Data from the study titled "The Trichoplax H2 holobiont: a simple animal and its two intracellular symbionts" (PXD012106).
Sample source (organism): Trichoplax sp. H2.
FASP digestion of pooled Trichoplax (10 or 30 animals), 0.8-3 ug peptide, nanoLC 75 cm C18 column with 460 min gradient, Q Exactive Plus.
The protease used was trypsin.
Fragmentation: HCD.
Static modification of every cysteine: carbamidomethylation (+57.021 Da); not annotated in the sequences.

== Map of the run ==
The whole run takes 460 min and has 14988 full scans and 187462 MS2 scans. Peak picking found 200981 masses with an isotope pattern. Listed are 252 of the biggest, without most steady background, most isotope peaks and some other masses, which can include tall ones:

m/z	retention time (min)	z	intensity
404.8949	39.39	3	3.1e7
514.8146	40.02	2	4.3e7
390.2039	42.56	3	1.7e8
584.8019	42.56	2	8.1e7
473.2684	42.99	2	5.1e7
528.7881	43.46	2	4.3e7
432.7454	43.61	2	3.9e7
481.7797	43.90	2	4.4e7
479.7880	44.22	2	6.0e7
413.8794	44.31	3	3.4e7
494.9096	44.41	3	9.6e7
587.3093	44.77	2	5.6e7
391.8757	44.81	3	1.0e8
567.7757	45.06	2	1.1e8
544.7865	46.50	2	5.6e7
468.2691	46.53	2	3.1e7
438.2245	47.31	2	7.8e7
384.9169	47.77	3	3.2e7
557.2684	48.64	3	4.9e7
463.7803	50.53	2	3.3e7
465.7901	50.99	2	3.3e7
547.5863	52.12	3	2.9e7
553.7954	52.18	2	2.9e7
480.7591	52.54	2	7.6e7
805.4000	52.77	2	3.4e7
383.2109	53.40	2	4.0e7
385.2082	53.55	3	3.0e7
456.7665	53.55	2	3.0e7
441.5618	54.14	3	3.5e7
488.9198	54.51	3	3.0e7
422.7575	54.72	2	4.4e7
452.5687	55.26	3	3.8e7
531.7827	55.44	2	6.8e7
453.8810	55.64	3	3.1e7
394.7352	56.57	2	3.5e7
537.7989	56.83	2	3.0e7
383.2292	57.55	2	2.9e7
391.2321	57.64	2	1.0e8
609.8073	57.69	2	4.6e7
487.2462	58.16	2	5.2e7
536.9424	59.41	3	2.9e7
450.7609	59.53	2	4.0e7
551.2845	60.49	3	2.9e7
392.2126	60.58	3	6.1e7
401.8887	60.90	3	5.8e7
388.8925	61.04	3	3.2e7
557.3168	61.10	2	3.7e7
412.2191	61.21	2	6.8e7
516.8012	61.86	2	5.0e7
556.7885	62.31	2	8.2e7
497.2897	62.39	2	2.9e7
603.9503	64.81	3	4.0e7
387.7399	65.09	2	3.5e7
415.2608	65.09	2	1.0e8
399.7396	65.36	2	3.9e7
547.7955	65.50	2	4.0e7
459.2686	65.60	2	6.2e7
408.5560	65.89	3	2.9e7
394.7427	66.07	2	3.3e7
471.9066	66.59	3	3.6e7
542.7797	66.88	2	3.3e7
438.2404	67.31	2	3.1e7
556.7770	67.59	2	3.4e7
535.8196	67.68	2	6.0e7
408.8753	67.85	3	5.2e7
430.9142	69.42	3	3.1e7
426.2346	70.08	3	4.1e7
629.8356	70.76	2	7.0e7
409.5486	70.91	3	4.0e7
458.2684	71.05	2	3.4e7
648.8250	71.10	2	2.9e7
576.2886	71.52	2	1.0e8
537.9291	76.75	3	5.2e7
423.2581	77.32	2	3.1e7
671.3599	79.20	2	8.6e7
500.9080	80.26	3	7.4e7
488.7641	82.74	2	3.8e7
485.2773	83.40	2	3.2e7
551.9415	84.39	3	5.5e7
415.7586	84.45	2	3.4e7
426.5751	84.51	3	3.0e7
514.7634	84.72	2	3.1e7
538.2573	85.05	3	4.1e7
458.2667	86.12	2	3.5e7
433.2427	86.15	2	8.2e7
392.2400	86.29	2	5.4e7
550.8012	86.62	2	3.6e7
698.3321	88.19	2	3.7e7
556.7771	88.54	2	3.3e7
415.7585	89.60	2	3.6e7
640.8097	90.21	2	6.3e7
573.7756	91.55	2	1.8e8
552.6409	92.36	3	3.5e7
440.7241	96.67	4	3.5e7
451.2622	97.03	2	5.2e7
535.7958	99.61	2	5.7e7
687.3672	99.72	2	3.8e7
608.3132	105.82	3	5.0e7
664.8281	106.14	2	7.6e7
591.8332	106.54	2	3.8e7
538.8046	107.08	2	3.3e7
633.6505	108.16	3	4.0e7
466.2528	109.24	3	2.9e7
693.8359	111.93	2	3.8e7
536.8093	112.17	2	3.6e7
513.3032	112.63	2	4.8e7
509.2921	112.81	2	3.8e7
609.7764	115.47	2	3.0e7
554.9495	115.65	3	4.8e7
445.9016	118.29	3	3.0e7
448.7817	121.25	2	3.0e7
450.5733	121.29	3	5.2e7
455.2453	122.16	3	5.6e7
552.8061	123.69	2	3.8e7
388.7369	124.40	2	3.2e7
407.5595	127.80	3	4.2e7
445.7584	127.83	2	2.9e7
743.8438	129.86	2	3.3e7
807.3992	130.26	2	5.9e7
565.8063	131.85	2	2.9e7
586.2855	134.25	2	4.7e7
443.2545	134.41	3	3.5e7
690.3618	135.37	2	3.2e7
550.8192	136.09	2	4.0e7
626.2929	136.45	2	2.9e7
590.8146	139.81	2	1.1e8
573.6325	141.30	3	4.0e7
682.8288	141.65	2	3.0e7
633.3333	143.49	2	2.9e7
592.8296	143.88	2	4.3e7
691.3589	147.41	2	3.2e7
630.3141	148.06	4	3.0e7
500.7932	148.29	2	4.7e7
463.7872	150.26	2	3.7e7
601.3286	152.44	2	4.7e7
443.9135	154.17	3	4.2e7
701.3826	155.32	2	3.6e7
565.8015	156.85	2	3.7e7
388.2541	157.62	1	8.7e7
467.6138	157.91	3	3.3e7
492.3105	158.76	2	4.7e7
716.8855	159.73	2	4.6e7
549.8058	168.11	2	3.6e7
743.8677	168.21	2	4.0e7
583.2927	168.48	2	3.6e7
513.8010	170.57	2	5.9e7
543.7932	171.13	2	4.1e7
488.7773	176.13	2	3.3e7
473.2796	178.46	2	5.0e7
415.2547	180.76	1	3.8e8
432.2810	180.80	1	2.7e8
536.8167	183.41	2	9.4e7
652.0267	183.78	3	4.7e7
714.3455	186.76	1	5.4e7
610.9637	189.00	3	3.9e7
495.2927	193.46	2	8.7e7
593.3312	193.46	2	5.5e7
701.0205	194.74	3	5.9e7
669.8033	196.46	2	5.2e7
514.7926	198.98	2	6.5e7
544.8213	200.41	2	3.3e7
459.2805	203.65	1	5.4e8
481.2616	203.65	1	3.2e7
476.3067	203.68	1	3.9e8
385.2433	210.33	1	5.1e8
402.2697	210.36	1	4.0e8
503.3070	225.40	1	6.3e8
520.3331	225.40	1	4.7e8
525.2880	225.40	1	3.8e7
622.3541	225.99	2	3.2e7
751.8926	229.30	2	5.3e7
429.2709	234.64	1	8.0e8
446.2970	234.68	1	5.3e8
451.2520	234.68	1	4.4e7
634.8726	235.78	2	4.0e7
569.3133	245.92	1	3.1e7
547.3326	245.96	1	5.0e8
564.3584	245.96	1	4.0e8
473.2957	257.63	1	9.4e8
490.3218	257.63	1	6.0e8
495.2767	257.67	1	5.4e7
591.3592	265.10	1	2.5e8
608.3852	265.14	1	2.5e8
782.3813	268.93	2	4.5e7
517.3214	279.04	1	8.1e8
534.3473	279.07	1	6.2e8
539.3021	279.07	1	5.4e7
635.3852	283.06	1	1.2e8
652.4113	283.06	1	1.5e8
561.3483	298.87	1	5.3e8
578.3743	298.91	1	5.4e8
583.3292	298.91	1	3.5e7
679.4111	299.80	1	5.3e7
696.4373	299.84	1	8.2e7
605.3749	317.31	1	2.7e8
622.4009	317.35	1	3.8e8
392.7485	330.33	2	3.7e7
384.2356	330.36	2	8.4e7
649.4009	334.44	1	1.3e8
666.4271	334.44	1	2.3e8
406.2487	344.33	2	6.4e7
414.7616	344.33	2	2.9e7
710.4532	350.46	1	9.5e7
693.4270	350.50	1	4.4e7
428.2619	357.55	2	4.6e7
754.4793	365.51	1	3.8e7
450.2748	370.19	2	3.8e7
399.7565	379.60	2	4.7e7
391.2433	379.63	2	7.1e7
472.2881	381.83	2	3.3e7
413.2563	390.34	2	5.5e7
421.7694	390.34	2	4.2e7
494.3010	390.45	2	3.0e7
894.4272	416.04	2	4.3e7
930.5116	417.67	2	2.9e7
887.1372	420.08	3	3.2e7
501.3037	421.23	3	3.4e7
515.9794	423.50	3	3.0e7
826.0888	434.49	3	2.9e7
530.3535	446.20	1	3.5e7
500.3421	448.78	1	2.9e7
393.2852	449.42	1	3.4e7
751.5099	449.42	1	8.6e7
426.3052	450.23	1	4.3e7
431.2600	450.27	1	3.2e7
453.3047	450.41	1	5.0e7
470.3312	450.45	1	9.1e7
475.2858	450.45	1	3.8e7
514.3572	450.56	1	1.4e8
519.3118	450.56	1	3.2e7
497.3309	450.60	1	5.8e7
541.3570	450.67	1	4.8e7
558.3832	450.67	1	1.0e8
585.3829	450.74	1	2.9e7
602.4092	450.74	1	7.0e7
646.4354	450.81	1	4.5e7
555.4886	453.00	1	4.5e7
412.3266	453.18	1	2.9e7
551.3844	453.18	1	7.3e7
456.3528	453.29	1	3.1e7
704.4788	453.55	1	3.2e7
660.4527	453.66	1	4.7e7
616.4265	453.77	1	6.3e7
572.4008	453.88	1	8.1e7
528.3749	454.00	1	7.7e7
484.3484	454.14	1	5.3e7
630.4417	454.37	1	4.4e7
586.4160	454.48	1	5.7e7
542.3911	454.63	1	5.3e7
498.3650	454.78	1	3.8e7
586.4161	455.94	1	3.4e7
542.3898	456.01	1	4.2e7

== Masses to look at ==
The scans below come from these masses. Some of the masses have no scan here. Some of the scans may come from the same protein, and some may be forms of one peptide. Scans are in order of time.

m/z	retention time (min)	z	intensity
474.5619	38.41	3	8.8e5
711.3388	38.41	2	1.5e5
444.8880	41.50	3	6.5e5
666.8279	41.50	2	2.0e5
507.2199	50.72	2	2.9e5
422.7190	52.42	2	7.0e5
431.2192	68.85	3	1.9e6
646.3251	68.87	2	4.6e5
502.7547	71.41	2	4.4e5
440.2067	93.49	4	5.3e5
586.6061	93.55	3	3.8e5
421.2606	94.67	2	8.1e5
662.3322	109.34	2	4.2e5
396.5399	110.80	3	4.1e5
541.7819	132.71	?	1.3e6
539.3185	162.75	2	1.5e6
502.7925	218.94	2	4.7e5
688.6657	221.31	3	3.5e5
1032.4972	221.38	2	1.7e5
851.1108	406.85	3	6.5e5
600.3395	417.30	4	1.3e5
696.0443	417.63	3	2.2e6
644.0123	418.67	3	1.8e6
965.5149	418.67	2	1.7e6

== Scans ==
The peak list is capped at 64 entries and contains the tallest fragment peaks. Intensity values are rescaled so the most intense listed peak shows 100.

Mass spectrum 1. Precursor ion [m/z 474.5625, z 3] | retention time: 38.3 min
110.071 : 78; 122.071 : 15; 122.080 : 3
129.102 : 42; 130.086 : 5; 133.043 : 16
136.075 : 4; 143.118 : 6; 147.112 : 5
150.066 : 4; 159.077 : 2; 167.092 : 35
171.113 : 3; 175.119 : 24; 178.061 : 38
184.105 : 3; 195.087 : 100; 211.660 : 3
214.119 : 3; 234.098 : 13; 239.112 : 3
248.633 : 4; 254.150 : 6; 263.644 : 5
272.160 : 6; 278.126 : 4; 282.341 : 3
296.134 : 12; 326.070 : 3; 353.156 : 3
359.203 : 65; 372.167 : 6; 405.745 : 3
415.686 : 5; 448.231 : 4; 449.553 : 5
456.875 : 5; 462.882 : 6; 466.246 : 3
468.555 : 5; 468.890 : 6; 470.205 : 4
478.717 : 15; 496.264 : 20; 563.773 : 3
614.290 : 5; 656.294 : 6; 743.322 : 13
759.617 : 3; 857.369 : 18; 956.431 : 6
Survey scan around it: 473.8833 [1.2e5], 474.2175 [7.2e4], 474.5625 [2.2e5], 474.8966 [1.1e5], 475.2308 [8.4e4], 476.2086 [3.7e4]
First choice: GHTGIVNSCHPSR, confident
Source protein: U5 small nuclear ribonucleoprotein 40 kDa protein (TRIADDRAFT_37206, B3RP89, Trichoplax adhaerens)
Peaks accounted for:
110.071 H immonium
133.043 C(cam) immonium
143.118 int(GI-CO)
159.077 int(TG)
167.092 a2
171.113 int(GI)
175.119 y1
195.087 b2
214.119 int(VN)
239.112 int(HT)
248.633 y4++
254.150 int(TGI-H2O)
272.160 int(TGI)
278.126 b3-H2O
296.134 b3
353.156 b4
359.203 y3
372.167 y6++
448.231 b5-H2O
466.246 b5
468.555 parent-H2O+++
468.890 parent-NH3+++
470.205 y8-NH3++
478.717 y8++
496.264 y4
563.773 y10++
614.290 y11++
656.294 y5
743.322 y6
857.369 y7
956.431 y8

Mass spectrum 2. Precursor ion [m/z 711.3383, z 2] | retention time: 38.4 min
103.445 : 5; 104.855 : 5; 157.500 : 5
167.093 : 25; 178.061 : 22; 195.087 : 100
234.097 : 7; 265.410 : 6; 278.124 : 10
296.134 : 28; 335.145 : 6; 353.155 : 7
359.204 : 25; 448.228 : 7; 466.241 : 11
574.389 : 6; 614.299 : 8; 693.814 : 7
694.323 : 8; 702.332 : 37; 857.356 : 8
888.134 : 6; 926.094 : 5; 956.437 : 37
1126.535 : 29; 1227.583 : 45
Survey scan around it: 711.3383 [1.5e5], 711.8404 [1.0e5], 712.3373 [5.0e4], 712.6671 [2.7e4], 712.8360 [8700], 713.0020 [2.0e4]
Same neutral mass as scan 1, in a different charge state and at about the same time. Shared peaks include that scan's b2, b3, b4, b5, y3, y7, y8 and y11++.
First choice: GHTGIVNSCHPSR, confident
Source protein: U5 small nuclear ribonucleoprotein 40 kDa protein (TRIADDRAFT_37206, B3RP89, Trichoplax adhaerens)
Peaks accounted for:
167.093 a2
195.087 b2
278.124 b3-H2O
296.134 b3
335.145 b4-H2O
353.155 b4
359.204 y3
448.228 b5-H2O
466.241 b5
614.299 y11++
702.332 parent-H2O++
857.356 y7
956.437 y8
1126.535 y10
1227.583 y11

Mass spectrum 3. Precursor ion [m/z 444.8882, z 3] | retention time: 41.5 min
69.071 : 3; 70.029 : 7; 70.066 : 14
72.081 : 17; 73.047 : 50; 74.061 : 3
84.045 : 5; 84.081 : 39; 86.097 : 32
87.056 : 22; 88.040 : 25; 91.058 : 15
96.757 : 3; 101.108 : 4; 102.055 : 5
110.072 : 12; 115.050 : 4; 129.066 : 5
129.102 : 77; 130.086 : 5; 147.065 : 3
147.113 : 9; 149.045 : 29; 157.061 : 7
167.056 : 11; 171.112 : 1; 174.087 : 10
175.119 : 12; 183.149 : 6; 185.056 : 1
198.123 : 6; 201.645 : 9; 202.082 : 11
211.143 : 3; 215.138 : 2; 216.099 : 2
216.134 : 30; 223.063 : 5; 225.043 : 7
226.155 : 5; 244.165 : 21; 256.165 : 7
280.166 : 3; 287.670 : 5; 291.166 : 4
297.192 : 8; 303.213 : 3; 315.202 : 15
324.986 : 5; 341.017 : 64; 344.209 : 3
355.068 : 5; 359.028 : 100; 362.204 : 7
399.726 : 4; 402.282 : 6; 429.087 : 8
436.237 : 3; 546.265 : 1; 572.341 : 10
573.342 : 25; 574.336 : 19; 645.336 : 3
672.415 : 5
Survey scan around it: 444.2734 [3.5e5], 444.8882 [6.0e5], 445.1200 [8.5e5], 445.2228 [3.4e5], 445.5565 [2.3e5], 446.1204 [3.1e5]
First choice: NSNSNEIGDVKR, confident
Source protein: Arsenite-resistance protein 2 homolog (TRIADDRAFT_64154, B3S4B2, Trichoplax adhaerens)
Peaks accounted for:
72.081 V immonium
84.045 E-H2O immonium
84.081 K-NH3 immonium
86.097 L/I immonium
87.056 a1
88.040 D immonium
101.108 K immonium
102.055 E immonium
174.087 a2
175.119 y1
185.056 b2-NH3
201.645 y3++
202.082 b2
287.670 y5++
303.213 y2
344.209 y6++
399.726 y7-H2O++
402.282 y3
574.336 y5
Probably co-isolated: SKVPIAGSK (2+), giving y1 147.113, b2 216.134, y3 291.166, b3 315.202, y4 362.204, y6 572.341

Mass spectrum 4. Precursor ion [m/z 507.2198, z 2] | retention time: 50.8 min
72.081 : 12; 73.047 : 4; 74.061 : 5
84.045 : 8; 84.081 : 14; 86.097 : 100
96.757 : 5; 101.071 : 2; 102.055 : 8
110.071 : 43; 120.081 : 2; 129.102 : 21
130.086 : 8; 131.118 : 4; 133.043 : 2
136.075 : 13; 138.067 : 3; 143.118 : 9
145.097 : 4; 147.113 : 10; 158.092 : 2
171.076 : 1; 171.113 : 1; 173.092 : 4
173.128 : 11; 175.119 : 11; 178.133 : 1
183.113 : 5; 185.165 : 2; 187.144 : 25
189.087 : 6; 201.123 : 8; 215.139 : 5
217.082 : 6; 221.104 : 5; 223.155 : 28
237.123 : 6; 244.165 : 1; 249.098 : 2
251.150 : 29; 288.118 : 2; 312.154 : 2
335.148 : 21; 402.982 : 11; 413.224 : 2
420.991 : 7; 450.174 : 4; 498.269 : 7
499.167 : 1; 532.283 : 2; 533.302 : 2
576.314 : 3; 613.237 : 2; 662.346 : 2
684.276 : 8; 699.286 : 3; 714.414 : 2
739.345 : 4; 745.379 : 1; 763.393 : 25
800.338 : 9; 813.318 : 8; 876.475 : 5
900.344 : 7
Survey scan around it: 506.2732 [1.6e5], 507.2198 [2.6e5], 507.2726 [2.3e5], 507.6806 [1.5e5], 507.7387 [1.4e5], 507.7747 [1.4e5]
First choice: ISEAYDCR, confident
Source protein: Uncharacterized protein (TRIADDRAFT_60715, B3S966, Trichoplax adhaerens)
Peaks accounted for:
84.045 E-H2O immonium
86.097 L/I immonium
102.055 E immonium
133.043 C(cam) immonium
136.075 Y immonium
158.092 y1-NH3
173.128 a2
175.119 y1
183.113 b2-H2O
201.123 b2
288.118 int(SEA)
312.154 b3-H2O
335.148 y2
450.174 y3
613.237 y4
684.276 y5
813.318 y6
900.344 y7

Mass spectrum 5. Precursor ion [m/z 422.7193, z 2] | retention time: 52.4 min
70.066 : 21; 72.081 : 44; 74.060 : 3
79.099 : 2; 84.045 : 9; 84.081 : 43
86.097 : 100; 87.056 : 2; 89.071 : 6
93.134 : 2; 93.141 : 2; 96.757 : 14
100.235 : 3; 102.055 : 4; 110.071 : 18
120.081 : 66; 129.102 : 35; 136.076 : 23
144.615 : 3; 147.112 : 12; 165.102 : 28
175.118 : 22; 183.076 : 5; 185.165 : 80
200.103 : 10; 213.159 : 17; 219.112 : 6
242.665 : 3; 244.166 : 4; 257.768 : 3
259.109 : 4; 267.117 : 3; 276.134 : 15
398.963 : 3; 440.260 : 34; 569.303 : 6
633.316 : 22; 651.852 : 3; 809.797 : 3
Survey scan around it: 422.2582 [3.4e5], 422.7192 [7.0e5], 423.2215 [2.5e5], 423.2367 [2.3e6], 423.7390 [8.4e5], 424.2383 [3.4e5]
First choice: FQEPPAR, leaning
Source protein: Arsenite-resistance protein 2 homolog (TRIADDRAFT_64154, B3S4B2, Trichoplax adhaerens), if the peptide is right
Peaks accounted for:
70.066 P immonium
84.045 E-H2O immonium
102.055 E immonium
120.081 F immonium
175.118 y1
259.109 b2-NH3
276.134 b2
440.260 y4
569.303 y5

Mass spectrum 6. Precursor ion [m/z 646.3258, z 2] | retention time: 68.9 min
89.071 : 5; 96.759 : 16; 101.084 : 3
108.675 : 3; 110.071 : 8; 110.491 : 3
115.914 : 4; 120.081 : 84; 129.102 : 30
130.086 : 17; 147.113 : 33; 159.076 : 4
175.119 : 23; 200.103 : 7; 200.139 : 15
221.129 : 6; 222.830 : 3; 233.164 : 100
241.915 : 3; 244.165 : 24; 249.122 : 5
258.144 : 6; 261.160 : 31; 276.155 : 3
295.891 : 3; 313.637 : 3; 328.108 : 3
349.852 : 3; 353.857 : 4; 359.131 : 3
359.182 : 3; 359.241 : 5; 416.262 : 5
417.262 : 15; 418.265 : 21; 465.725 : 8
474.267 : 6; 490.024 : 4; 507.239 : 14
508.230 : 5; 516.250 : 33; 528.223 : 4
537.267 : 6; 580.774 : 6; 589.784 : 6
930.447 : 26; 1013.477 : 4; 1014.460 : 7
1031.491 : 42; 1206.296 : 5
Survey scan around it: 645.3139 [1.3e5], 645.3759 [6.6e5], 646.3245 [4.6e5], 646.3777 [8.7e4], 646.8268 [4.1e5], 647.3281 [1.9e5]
First choice: IFTGAQHNFEK, fairly confident
Source protein: U5 small nuclear ribonucleoprotein 40 kDa protein (TRIADDRAFT_37206, B3RP89, Trichoplax adhaerens)
Peaks accounted for:
110.071 H immonium
120.081 F immonium
129.102 y1-H2O
130.086 y1-NH3
147.113 y1
159.076 int(TG)
200.103 int(AQ)
221.129 int(FT-CO)
233.164 a2
249.122 int(FT)
258.144 y2-H2O
261.160 b2
276.155 y2
465.725 y8++
507.239 y9-H2O++
516.250 y9++
528.223 int(HNFE)
537.267 y4
580.774 y10-H2O++
589.784 y10++
930.447 y8
1013.477 y9-H2O
1014.460 y9-NH3
1031.491 y9

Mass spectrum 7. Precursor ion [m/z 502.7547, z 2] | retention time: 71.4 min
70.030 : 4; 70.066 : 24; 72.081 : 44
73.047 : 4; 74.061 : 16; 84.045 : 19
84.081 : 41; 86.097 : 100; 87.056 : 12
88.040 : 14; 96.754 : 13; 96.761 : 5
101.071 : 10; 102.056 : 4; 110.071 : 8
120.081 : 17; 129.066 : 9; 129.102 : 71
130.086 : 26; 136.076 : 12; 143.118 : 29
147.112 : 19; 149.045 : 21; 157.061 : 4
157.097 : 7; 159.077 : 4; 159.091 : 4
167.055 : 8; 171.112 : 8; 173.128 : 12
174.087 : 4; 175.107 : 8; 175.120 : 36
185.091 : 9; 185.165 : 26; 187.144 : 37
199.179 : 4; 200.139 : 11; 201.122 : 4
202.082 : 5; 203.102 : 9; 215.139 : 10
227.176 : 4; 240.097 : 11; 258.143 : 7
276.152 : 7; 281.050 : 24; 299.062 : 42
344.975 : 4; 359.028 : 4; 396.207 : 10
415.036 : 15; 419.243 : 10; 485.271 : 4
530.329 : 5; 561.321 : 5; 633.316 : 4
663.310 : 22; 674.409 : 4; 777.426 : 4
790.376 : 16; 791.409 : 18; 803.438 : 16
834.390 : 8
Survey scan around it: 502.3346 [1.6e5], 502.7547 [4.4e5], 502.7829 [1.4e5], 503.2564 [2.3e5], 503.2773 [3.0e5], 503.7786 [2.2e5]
First choice: not identified

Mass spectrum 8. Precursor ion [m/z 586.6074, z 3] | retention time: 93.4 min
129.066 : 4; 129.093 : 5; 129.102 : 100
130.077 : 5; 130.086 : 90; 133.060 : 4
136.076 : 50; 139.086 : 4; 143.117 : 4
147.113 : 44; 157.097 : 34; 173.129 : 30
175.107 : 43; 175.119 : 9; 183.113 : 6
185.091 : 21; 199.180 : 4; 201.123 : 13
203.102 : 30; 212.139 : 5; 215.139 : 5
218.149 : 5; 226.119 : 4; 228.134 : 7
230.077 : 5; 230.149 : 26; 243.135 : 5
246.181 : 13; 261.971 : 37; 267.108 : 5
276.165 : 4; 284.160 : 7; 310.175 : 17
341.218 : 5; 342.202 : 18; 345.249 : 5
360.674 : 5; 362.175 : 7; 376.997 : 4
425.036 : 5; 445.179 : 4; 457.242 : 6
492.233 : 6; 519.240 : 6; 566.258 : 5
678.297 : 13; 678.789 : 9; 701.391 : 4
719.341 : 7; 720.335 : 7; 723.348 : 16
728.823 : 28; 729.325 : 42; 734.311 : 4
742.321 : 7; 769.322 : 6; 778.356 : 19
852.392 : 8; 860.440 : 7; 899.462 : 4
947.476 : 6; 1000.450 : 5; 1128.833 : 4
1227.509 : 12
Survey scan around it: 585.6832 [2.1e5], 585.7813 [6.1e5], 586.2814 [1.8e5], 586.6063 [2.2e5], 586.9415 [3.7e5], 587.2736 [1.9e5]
First choice: TTVTKDEMEHEFYK, confident
Source protein: AAA+ ATPase domain-containing protein (TRIADDRAFT_50249, B3RW83, Trichoplax adhaerens)
Peaks accounted for:
129.102 y1-H2O
130.086 y1-NH3
136.076 Y immonium
147.113 y1
173.129 int(TV-CO)
175.107 a2
183.113 int(TV-H2O)
185.091 b2-H2O
201.123 int(TV)
203.102 b2
212.139 int(TK-H2O)
230.149 int(TK)
267.108 int(EH)
284.160 b3-H2O
310.175 y2
362.175 y5++
457.242 y3
519.240 y12+++
678.297 y10++
723.348 y5
728.823 y11++
729.325 y11++ M+1
778.356 y12++
852.392 y6
1227.509 y9

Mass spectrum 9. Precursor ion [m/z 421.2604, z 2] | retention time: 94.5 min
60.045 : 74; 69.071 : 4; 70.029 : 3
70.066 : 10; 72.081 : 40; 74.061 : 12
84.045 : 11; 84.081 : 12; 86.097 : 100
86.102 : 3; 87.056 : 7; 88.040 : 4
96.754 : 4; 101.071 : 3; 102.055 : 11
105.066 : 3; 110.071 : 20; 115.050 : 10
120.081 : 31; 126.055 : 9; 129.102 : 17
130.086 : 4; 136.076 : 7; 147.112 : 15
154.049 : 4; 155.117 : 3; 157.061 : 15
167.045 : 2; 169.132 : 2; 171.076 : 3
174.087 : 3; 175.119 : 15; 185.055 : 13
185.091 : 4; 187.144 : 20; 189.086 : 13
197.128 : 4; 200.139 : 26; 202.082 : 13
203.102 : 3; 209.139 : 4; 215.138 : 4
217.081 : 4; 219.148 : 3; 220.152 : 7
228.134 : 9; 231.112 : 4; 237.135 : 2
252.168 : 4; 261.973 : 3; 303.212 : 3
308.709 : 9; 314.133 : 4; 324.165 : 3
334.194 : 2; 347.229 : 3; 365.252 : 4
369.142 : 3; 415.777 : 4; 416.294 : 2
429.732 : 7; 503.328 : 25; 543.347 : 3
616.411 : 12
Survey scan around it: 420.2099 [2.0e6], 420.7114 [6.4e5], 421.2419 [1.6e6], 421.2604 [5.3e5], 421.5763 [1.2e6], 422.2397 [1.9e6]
First choice: not identified

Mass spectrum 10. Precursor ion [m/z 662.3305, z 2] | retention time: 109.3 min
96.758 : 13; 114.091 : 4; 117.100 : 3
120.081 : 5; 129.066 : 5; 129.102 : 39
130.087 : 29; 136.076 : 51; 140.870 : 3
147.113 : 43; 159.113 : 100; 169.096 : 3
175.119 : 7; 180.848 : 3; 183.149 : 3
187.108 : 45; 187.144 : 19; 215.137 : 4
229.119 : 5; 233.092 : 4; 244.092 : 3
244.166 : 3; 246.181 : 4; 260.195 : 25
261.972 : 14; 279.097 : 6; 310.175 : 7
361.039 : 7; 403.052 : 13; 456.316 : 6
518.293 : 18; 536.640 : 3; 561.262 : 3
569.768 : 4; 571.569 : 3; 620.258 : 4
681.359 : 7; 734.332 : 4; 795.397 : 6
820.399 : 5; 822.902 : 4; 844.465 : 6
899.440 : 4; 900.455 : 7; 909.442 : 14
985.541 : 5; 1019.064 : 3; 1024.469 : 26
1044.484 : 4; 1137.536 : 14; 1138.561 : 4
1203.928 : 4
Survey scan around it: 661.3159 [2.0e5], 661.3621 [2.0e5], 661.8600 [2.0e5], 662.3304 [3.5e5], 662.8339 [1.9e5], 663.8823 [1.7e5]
First choice: SVIDNNYGNSIK, confident
Source protein: Solute carrier organic anion transporter family member (TRIADDRAFT_1023, B3RLL4, Trichoplax adhaerens)
Peaks accounted for:
129.102 y1-H2O
130.087 y1-NH3
136.076 Y immonium
147.113 y1
159.113 a2
169.096 b2-H2O
187.108 b2
229.119 int(ID)
260.195 y2
518.293 y5
681.359 y6
795.397 y7
909.442 y8
1024.469 y9

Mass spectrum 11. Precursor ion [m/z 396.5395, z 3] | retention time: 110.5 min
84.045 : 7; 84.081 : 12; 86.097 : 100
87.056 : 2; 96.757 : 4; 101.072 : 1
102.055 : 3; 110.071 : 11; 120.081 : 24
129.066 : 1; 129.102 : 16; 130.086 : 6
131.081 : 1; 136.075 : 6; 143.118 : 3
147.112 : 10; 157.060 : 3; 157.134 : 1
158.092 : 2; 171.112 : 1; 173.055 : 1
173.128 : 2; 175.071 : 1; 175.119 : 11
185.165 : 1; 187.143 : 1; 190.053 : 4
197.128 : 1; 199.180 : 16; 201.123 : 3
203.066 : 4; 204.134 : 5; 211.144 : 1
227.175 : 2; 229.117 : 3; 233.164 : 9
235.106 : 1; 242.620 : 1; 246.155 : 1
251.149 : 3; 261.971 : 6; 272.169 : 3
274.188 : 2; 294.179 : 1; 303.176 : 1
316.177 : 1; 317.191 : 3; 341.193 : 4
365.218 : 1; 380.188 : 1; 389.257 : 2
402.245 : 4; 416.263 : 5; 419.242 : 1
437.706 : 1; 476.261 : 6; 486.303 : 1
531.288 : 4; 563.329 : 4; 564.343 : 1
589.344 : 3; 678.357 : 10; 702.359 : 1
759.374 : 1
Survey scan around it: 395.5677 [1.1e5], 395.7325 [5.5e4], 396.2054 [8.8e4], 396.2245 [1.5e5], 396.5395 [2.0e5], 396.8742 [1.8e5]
First choice: unassigned

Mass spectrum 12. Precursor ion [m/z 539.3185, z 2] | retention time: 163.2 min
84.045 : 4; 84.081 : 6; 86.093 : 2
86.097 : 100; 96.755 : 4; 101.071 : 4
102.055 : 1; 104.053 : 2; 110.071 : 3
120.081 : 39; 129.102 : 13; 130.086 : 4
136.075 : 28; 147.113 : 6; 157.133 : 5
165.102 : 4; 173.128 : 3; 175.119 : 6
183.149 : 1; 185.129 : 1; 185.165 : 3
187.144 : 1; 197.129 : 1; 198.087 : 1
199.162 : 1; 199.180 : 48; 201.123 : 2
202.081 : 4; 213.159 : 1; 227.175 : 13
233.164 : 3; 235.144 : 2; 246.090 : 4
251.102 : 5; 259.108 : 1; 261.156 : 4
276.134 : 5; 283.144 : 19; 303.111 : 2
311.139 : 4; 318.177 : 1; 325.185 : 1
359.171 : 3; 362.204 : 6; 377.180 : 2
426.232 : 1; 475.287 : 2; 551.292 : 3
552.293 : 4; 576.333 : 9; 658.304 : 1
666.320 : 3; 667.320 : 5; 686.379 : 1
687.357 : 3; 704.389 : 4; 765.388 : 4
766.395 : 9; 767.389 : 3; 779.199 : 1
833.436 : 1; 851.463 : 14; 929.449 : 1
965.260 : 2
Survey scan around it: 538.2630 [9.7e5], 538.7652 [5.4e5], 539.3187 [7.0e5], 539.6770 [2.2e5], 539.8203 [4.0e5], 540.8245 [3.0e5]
First choice: LIFQTITNK, confident
Source protein: AAA+ ATPase domain-containing protein (TRIADDRAFT_50249, B3RW83, Trichoplax adhaerens)
Peaks accounted for:
84.045 Q-NH3 immonium
84.081 K-NH3 immonium
86.097 L/I immonium
101.071 Q immonium
120.081 F immonium
129.102 y1-H2O
130.086 y1-NH3
147.113 y1
199.180 a2
227.175 b2
261.156 y2
276.134 int(FQ)
359.171 int(FQT-H2O)
362.204 y3
377.180 int(FQT)
426.232 y7++
475.287 y4
576.333 y5
686.379 y6-H2O
704.389 y6
851.463 y7

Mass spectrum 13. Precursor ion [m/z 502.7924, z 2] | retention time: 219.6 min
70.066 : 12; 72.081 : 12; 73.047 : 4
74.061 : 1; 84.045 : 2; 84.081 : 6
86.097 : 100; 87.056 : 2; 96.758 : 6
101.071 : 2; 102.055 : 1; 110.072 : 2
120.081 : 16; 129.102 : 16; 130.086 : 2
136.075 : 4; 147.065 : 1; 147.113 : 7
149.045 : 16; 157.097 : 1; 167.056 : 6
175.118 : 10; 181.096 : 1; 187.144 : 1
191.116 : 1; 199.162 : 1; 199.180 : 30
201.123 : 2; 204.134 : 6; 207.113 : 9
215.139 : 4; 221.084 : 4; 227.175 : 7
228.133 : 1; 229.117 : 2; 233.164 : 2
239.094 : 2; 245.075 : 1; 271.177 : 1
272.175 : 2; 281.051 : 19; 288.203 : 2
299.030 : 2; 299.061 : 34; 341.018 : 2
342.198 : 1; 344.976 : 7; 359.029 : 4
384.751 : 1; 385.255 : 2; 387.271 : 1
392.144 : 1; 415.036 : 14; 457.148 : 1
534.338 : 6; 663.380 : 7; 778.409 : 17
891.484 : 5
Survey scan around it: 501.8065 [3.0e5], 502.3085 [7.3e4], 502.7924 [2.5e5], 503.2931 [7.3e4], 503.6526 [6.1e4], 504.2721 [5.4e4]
First choice: ILDEFVIR, confident
Source protein: Arsenite-resistance protein 2 homolog (TRIADDRAFT_64154, B3S4B2, Trichoplax adhaerens)
Peaks accounted for:
72.081 V immonium
84.045 E-H2O immonium
86.097 L/I immonium
102.055 E immonium
120.081 F immonium
175.118 y1
199.180 a2
201.123 int(LD-CO)
227.175 b2
229.117 int(LD)
245.075 int(DE)
271.177 y2-NH3
288.203 y2
342.198 b3
387.271 y3
392.144 int(DEF)
534.338 y4
663.380 y5
778.409 y6
891.484 y7

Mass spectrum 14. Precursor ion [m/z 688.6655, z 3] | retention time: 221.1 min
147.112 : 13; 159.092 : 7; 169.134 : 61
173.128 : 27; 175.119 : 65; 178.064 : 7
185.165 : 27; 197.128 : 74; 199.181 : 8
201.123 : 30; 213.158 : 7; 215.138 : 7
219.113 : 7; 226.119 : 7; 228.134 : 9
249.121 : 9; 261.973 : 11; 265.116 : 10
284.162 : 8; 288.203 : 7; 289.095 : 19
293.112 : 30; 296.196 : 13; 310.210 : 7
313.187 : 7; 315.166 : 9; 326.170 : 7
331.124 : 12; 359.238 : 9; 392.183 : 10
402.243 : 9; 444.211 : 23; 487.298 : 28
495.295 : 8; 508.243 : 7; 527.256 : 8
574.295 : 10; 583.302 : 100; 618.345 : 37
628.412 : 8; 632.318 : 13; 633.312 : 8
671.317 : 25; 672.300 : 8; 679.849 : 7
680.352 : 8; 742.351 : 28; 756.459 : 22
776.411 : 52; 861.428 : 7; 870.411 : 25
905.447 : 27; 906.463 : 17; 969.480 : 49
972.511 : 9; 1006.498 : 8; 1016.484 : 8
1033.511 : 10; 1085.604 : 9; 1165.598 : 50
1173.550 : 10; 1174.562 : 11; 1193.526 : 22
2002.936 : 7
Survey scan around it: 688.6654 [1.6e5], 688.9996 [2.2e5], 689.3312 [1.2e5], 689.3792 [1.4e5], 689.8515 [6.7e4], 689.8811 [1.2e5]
First choice: ISGADINSICQESAMQAIR, confident
Source protein: AAA+ ATPase domain-containing protein (TRIADDRAFT_50249, B3RW83, Trichoplax adhaerens)
Peaks accounted for:
173.128 a2
175.119 y1
201.123 b2
288.203 y2
313.187 int(QAI)
315.166 int(INS)
331.124 int(SGAD)
359.238 y3
444.211 b5
487.298 y4
508.243 y9-H2O++
618.345 y5
776.411 y7
905.447 y8
1016.484 y9-NH3
1033.511 y9
1193.526 y10

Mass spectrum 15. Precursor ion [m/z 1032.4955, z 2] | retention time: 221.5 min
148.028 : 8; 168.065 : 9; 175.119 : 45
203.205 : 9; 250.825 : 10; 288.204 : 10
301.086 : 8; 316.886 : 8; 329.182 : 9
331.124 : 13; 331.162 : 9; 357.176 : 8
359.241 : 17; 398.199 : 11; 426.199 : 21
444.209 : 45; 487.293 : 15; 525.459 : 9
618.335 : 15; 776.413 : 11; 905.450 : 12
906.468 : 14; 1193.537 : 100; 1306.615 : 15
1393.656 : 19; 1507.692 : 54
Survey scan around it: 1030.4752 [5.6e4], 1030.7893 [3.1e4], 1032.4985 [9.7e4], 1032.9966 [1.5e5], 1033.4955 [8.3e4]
The same neutral mass as scan 14, at another charge and at about the same time. Shared peaks include that scan's y1, y2, y3, y4, y5, y7, y8 and y10.
First choice: ISGADINSICQESAMQAIR, confident
Source protein: AAA+ ATPase domain-containing protein (TRIADDRAFT_50249, B3RW83, Trichoplax adhaerens)
Peaks accounted for:
175.119 y1
288.204 y2
329.182 b4
331.124 int(SGAD)
357.176 int(GADI)
359.241 y3
426.199 b5-H2O
444.209 b5
487.293 y4
618.335 y5
776.413 y7
905.450 y8
1193.537 y10
1306.615 y11
1393.656 y12
1507.692 y13

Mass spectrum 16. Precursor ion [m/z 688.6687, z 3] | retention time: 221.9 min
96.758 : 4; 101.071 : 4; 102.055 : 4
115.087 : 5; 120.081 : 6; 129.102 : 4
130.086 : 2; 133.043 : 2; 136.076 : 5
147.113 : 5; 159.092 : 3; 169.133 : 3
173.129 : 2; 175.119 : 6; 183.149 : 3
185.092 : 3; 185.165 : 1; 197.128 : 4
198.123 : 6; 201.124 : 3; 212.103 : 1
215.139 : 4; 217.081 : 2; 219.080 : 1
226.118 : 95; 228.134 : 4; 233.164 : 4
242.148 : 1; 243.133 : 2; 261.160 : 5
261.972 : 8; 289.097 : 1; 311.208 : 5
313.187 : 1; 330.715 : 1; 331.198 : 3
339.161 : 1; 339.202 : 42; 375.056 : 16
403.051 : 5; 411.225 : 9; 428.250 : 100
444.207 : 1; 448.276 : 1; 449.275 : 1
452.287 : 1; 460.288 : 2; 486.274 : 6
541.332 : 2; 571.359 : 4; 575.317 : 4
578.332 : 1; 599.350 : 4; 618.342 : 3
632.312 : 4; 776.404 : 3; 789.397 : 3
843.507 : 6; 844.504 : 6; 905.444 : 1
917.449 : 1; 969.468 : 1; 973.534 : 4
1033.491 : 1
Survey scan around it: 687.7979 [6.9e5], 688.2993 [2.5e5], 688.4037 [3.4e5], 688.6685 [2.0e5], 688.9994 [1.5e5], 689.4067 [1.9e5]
Same neutral mass as scan 15, in a different charge state and at about the same time. The peaks in common include that scan's b5, y1, y5, y7 and y8.
First choice: ISGADINSICQESAMQAIR, fairly confident
Source protein: AAA+ ATPase domain-containing protein (TRIADDRAFT_50249, B3RW83, Trichoplax adhaerens)
Peaks accounted for:
101.071 Q immonium
102.055 E immonium
133.043 C(cam) immonium
173.129 a2
175.119 y1
201.124 b2
444.207 b5
618.342 y5
776.404 y7
905.444 y8
1033.491 y9

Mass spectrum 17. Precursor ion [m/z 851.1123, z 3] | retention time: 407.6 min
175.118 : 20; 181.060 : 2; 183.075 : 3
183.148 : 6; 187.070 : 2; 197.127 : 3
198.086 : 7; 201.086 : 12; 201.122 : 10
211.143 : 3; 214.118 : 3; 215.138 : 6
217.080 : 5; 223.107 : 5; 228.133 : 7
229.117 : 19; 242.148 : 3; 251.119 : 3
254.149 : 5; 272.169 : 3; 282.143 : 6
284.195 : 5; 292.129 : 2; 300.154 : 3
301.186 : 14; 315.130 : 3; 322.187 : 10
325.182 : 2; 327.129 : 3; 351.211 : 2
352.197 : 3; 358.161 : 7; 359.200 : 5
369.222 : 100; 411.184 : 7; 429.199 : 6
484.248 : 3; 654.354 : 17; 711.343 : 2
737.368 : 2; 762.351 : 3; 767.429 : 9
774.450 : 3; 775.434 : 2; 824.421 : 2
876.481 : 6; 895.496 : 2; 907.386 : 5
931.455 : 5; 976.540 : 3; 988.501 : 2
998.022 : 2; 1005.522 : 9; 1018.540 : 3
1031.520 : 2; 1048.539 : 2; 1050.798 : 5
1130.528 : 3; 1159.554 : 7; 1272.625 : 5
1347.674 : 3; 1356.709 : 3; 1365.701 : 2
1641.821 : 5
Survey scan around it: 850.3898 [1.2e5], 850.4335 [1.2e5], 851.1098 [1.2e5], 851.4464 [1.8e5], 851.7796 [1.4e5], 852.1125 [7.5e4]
First choice: EAVELPLTHFDLYQQIGIDPPR, confident
Source protein: AAA+ ATPase domain-containing protein (TRIADDRAFT_50249, B3RW83, Trichoplax adhaerens)
Peaks accounted for:
175.118 y1
183.075 b2-H2O
183.148 int(LP-CO)
197.127 int(LT-H2O)
201.086 b2
201.122 int(VE-CO)
211.143 int(LP)
215.138 int(LT)
229.117 int(VE)
242.148 int(QI)
272.169 y2
282.143 b3-H2O
284.195 int(IGI)
292.129 int(YQ)
300.154 b3
351.211 y3-H2O
352.197 y3-NH3
369.222 y3
411.184 b4-H2O
429.199 b4
484.248 y4
654.354 y6
711.343 int(PLTHFD)
767.429 y7
895.496 y8
1005.522 y17++
1347.674 b12-H2O
1365.701 b12

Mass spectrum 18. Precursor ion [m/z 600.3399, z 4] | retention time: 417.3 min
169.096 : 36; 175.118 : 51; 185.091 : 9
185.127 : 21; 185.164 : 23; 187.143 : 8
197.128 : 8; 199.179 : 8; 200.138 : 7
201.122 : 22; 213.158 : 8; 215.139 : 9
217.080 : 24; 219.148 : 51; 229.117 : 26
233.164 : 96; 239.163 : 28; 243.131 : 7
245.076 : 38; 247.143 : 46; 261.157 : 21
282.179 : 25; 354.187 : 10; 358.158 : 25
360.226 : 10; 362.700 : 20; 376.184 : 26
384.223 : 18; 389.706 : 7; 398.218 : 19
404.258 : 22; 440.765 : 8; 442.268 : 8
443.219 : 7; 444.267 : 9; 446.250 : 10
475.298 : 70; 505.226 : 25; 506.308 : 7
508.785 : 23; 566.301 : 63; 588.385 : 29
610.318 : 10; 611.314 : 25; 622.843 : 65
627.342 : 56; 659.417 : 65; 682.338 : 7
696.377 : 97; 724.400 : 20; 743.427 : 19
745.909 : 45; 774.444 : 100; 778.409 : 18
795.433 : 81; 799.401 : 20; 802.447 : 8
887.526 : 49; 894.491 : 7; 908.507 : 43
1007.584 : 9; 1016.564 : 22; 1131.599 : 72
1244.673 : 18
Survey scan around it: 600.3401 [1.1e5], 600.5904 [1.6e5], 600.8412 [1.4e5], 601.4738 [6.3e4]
First choice: LAKENAPAIVFIDEIDAIATKR, confident
Source protein: AAA+ ATPase domain-containing protein (TRIADDRAFT_50249, B3RW83, Trichoplax adhaerens)
Peaks accounted for:
169.096 int(AP)
175.118 y1
185.127 b2
185.164 int(IV-CO)
200.138 int(AK)
201.122 int(ID-CO)
213.158 int(IV)
215.139 int(EI-CO)
217.080 int(DE-CO)
219.148 int(VF-CO)
229.117 int(ID)
233.164 int(FI-CO)
243.131 int(EI)
245.076 int(DE)
247.143 int(VF)
261.157 int(FI)
282.179 int(PAI)
354.187 b7-NH3++
358.158 int(IDE)
360.226 int(IVF)
362.700 b7++
376.184 int(FID)
389.706 b8-NH3++
398.218 b8++
404.258 y3
442.268 b4
443.219 int(AKEN)
444.267 y8++
446.250 b9-NH3++
475.298 y4
505.226 int(FIDE)
508.785 y9++
566.301 y10++
588.385 y5
610.318 b6-NH3
622.843 y11++
627.342 b6
659.417 y6
696.377 y12++
724.400 b7
745.909 y13++
774.444 y7
778.409 b8-NH3
795.433 b8
802.447 y14++
887.526 y8
908.507 b9
1007.584 b10
1016.564 y9
1131.599 y10
1244.673 y11

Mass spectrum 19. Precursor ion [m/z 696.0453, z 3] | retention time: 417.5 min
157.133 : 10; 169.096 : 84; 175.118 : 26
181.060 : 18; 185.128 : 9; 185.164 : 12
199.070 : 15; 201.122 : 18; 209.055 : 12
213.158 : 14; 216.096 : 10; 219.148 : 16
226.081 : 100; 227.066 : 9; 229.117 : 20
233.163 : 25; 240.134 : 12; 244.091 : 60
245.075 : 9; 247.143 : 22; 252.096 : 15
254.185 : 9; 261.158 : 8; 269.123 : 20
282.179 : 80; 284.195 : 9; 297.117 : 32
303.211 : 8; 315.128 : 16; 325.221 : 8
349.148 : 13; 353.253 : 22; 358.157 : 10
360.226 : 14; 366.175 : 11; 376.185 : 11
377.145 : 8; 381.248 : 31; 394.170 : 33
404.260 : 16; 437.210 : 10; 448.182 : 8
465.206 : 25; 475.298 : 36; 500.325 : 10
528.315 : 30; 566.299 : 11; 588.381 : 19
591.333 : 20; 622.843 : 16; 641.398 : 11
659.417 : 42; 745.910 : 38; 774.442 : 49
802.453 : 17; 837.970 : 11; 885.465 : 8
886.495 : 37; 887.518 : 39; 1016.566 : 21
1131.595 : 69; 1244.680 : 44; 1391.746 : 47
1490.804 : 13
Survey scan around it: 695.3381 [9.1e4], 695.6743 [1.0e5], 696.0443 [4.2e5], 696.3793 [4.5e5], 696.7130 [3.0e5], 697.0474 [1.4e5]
Compared with scan 18, the neutral mass is about 312.22 Da lighter. The peaks in common include scan 18's y8, y9, y10, y10++, y11, y11++, y13++ and y14++. Moved by the same mass: that scan's b6 to 315.128 (b3 here).
First choice: ENAPAIVFIDEIDAIATKR, confident
Source protein: AAA+ ATPase domain-containing protein (TRIADDRAFT_50249, B3RW83, Trichoplax adhaerens)
Peaks accounted for:
157.133 int(AI-CO)
169.096 int(AP)
175.118 y1
185.128 int(AI)
185.164 int(IV-CO)
201.122 int(ID-CO)
213.158 int(IV)
216.096 a2
219.148 int(VF-CO)
226.081 b2-H2O
227.066 b2-NH3
229.117 int(ID)
233.163 int(FI-CO)
240.134 int(APA)
244.091 b2
245.075 int(DE)
247.143 int(VF)
261.158 int(FI)
282.179 int(PAI)
284.195 int(AIV)
297.117 b3-H2O
303.211 y2
315.128 b3
358.157 int(IDE)
360.226 int(IVF)
376.185 int(FID)
381.248 int(PAIV)
394.170 b4-H2O
404.260 y3
465.206 b5-H2O
475.298 y4
528.315 int(PAIVF)
566.299 y10++
588.381 y5
591.333 y16+++
622.843 y11++
641.398 int(PAIVFI)
659.417 y6
745.910 y13++
774.442 y7
802.453 y14++
837.970 y15++
886.495 y16++
887.518 y8
1016.566 y9
1131.595 y10
1244.680 y11
1391.746 y12
1490.804 y13

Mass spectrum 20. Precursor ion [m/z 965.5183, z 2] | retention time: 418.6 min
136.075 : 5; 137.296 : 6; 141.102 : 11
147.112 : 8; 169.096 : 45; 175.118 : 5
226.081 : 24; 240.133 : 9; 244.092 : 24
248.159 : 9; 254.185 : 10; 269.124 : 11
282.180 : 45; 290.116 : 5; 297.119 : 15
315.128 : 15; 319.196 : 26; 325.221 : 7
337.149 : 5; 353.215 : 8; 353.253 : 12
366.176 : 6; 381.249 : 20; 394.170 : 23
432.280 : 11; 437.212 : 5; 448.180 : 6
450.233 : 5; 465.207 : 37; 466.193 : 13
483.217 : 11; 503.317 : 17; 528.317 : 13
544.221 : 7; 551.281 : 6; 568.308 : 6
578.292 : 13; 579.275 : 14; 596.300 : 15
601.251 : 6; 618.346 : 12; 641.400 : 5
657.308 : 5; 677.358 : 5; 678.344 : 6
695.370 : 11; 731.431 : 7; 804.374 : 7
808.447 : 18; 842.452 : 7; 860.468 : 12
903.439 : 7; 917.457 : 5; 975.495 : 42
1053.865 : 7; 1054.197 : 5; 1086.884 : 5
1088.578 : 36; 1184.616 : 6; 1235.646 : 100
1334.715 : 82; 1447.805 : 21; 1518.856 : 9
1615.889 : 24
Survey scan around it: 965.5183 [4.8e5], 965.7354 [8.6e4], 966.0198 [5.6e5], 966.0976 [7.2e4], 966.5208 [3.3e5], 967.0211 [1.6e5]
Relative to scan 19, this peptide measures about 156.09 Da lighter. Shared peaks include that scan's b2 and b3. Shifted by that mass: that scan's y4 to 319.196 (y3 here), y5 to 432.280 (y4 here), y6 to 503.317 (y5 here), y7 to 618.346 (y6 here), y8 to 731.431 (y7 here).
First choice: ENAPAIVFIDEIDAIATK, fairly confident
Source protein: AAA+ ATPase domain-containing protein (TRIADDRAFT_50249, B3RW83, Trichoplax adhaerens)
Peaks accounted for:
141.102 int(AP-CO)
147.112 y1
169.096 int(AP)
226.081 b2-H2O
240.133 int(APA)
244.092 b2
248.159 y2
282.180 int(PAI)
297.119 b3-H2O
315.128 b3
319.196 y3
353.215 int(APAI)
381.249 int(PAIV)
394.170 b4-H2O
432.280 y4
465.207 b5-H2O
466.193 b5-NH3
483.217 b5
503.317 y5
528.317 int(PAIVF)
568.308 a6
578.292 b6-H2O
579.275 b6-NH3
596.300 b6
618.346 y6
641.400 int(PAIVFI)
677.358 b7-H2O
678.344 b7-NH3
695.370 b7
731.431 y7
808.447 y15++
860.468 y8
975.495 y9
1088.578 y10
1235.646 y11
1334.715 y12
1447.805 y13
1615.889 y15

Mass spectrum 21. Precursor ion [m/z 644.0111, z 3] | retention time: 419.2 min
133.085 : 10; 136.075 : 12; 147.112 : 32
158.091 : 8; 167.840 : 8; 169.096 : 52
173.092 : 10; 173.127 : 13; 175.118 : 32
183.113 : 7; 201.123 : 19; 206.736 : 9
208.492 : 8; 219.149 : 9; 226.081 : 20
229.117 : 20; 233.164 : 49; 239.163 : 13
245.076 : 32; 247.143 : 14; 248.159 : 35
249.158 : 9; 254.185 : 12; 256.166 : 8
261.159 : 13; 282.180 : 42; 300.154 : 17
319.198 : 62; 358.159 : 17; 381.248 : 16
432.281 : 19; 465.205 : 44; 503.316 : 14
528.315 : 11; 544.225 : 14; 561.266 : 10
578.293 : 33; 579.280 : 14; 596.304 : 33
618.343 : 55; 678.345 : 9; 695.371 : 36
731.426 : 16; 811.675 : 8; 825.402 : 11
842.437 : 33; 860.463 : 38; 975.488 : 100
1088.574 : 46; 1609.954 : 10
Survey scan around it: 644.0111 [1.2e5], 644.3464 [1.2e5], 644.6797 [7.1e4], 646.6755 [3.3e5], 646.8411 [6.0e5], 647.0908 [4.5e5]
The same neutral mass as scan 20, in a different charge state. Recurring here: that scan's y3, y4, y5, y6, y7, y8, y9 and y10.
First choice: ENAPAIVFIDEIDAIATK, confident
Source protein: AAA+ ATPase domain-containing protein (TRIADDRAFT_50249, B3RW83, Trichoplax adhaerens)
Peaks accounted for:
147.112 y1
169.096 int(AP)
173.092 int(AT)
201.123 int(ID-CO)
219.149 int(VF-CO)
226.081 b2-H2O
229.117 int(ID)
233.164 int(FI-CO)
245.076 int(DE)
247.143 int(VF)
248.159 y2
256.166 int(AIA)
261.159 int(FI)
282.180 int(PAI)
300.154 int(IDA)
319.198 y3
358.159 int(IDE)
381.248 int(PAIV)
432.281 y4
465.205 b5-H2O
503.316 y5
528.315 int(PAIVF)
578.293 b6-H2O
579.280 b6-NH3
596.304 b6
618.343 y6
678.345 b7-NH3
695.371 b7
731.426 y7
825.402 b8-NH3
842.437 b8
860.463 y8
975.488 y9
1088.574 y10

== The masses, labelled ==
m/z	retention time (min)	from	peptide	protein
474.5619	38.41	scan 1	GHTGIVNSCHPSR	U5 small nuclear ribonucleoprotein 40 kDa protein (B3RP89)
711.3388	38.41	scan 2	GHTGIVNSCHPSR	U5 small nuclear ribonucleoprotein 40 kDa protein (B3RP89)
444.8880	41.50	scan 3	NSNSNEIGDVKR	Arsenite-resistance protein 2 homolog (B3S4B2)
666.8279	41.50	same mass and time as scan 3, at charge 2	NSNSNEIGDVKR	Arsenite-resistance protein 2 homolog (B3S4B2)
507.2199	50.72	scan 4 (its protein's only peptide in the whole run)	ISEAYDCR	Uncharacterized protein (B3S966) (rests on one peptide)
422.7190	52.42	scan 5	FQEPPAR (uncertain)	Arsenite-resistance protein 2 homolog (B3S4B2), if the peptide is right
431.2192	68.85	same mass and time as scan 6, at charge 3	IFTGAQHNFEK	U5 small nuclear ribonucleoprotein 40 kDa protein (B3RP89)
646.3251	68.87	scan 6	IFTGAQHNFEK	U5 small nuclear ribonucleoprotein 40 kDa protein (B3RP89)
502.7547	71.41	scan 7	unassigned	-
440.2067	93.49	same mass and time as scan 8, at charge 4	TTVTKDEMEHEFYK	AAA+ ATPase domain-containing protein (B3RW83)
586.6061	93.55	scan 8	TTVTKDEMEHEFYK	AAA+ ATPase domain-containing protein (B3RW83)
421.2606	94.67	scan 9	unassigned	-
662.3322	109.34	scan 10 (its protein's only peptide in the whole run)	SVIDNNYGNSIK	Solute carrier organic anion transporter family member (B3RLL4) (rests on one peptide)
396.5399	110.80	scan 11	unassigned	-
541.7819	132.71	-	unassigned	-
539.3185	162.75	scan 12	LIFQTITNK	AAA+ ATPase domain-containing protein (B3RW83)
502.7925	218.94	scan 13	ILDEFVIR	Arsenite-resistance protein 2 homolog (B3S4B2)
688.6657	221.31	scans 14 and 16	ISGADINSICQESAMQAIR	AAA+ ATPase domain-containing protein (B3RW83)
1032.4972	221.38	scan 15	ISGADINSICQESAMQAIR	AAA+ ATPase domain-containing protein (B3RW83)
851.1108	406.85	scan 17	EAVELPLTHFDLYQQIGIDPPR	AAA+ ATPase domain-containing protein (B3RW83)
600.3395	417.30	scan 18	LAKENAPAIVFIDEIDAIATKR	AAA+ ATPase domain-containing protein (B3RW83)
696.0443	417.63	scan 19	ENAPAIVFIDEIDAIATKR	AAA+ ATPase domain-containing protein (B3RW83)
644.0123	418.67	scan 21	ENAPAIVFIDEIDAIATK	AAA+ ATPase domain-containing protein (B3RW83)
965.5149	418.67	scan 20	ENAPAIVFIDEIDAIATK	AAA+ ATPase domain-containing protein (B3RW83)

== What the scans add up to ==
- Scans 1, 2 and 6: 2 peptides of U5 small nuclear ribonucleoprotein 40 kDa protein (TRIADDRAFT_37206, B3RP89, Trichoplax adhaerens). These scans cover residues 90-102 and 217-227 of its 299 residues.
- Scans 3 and 13: 2 peptides of Arsenite-resistance protein 2 homolog (TRIADDRAFT_64154, B3S4B2, Trichoplax adhaerens). These scans cover residues 249-256 and 348-359 of its 735 residues. Scan 5 may belong here too.
- Scans 8, 12, 14, 15, 16, 17, 18, 19, 20 and 21: 7 peptides of AAA+ ATPase domain-containing protein (TRIADDRAFT_50249, B3RW83, Trichoplax adhaerens). These scans cover residues 153-174, 227-248, 317-325, 344-362 and 379-392 of its 392 residues.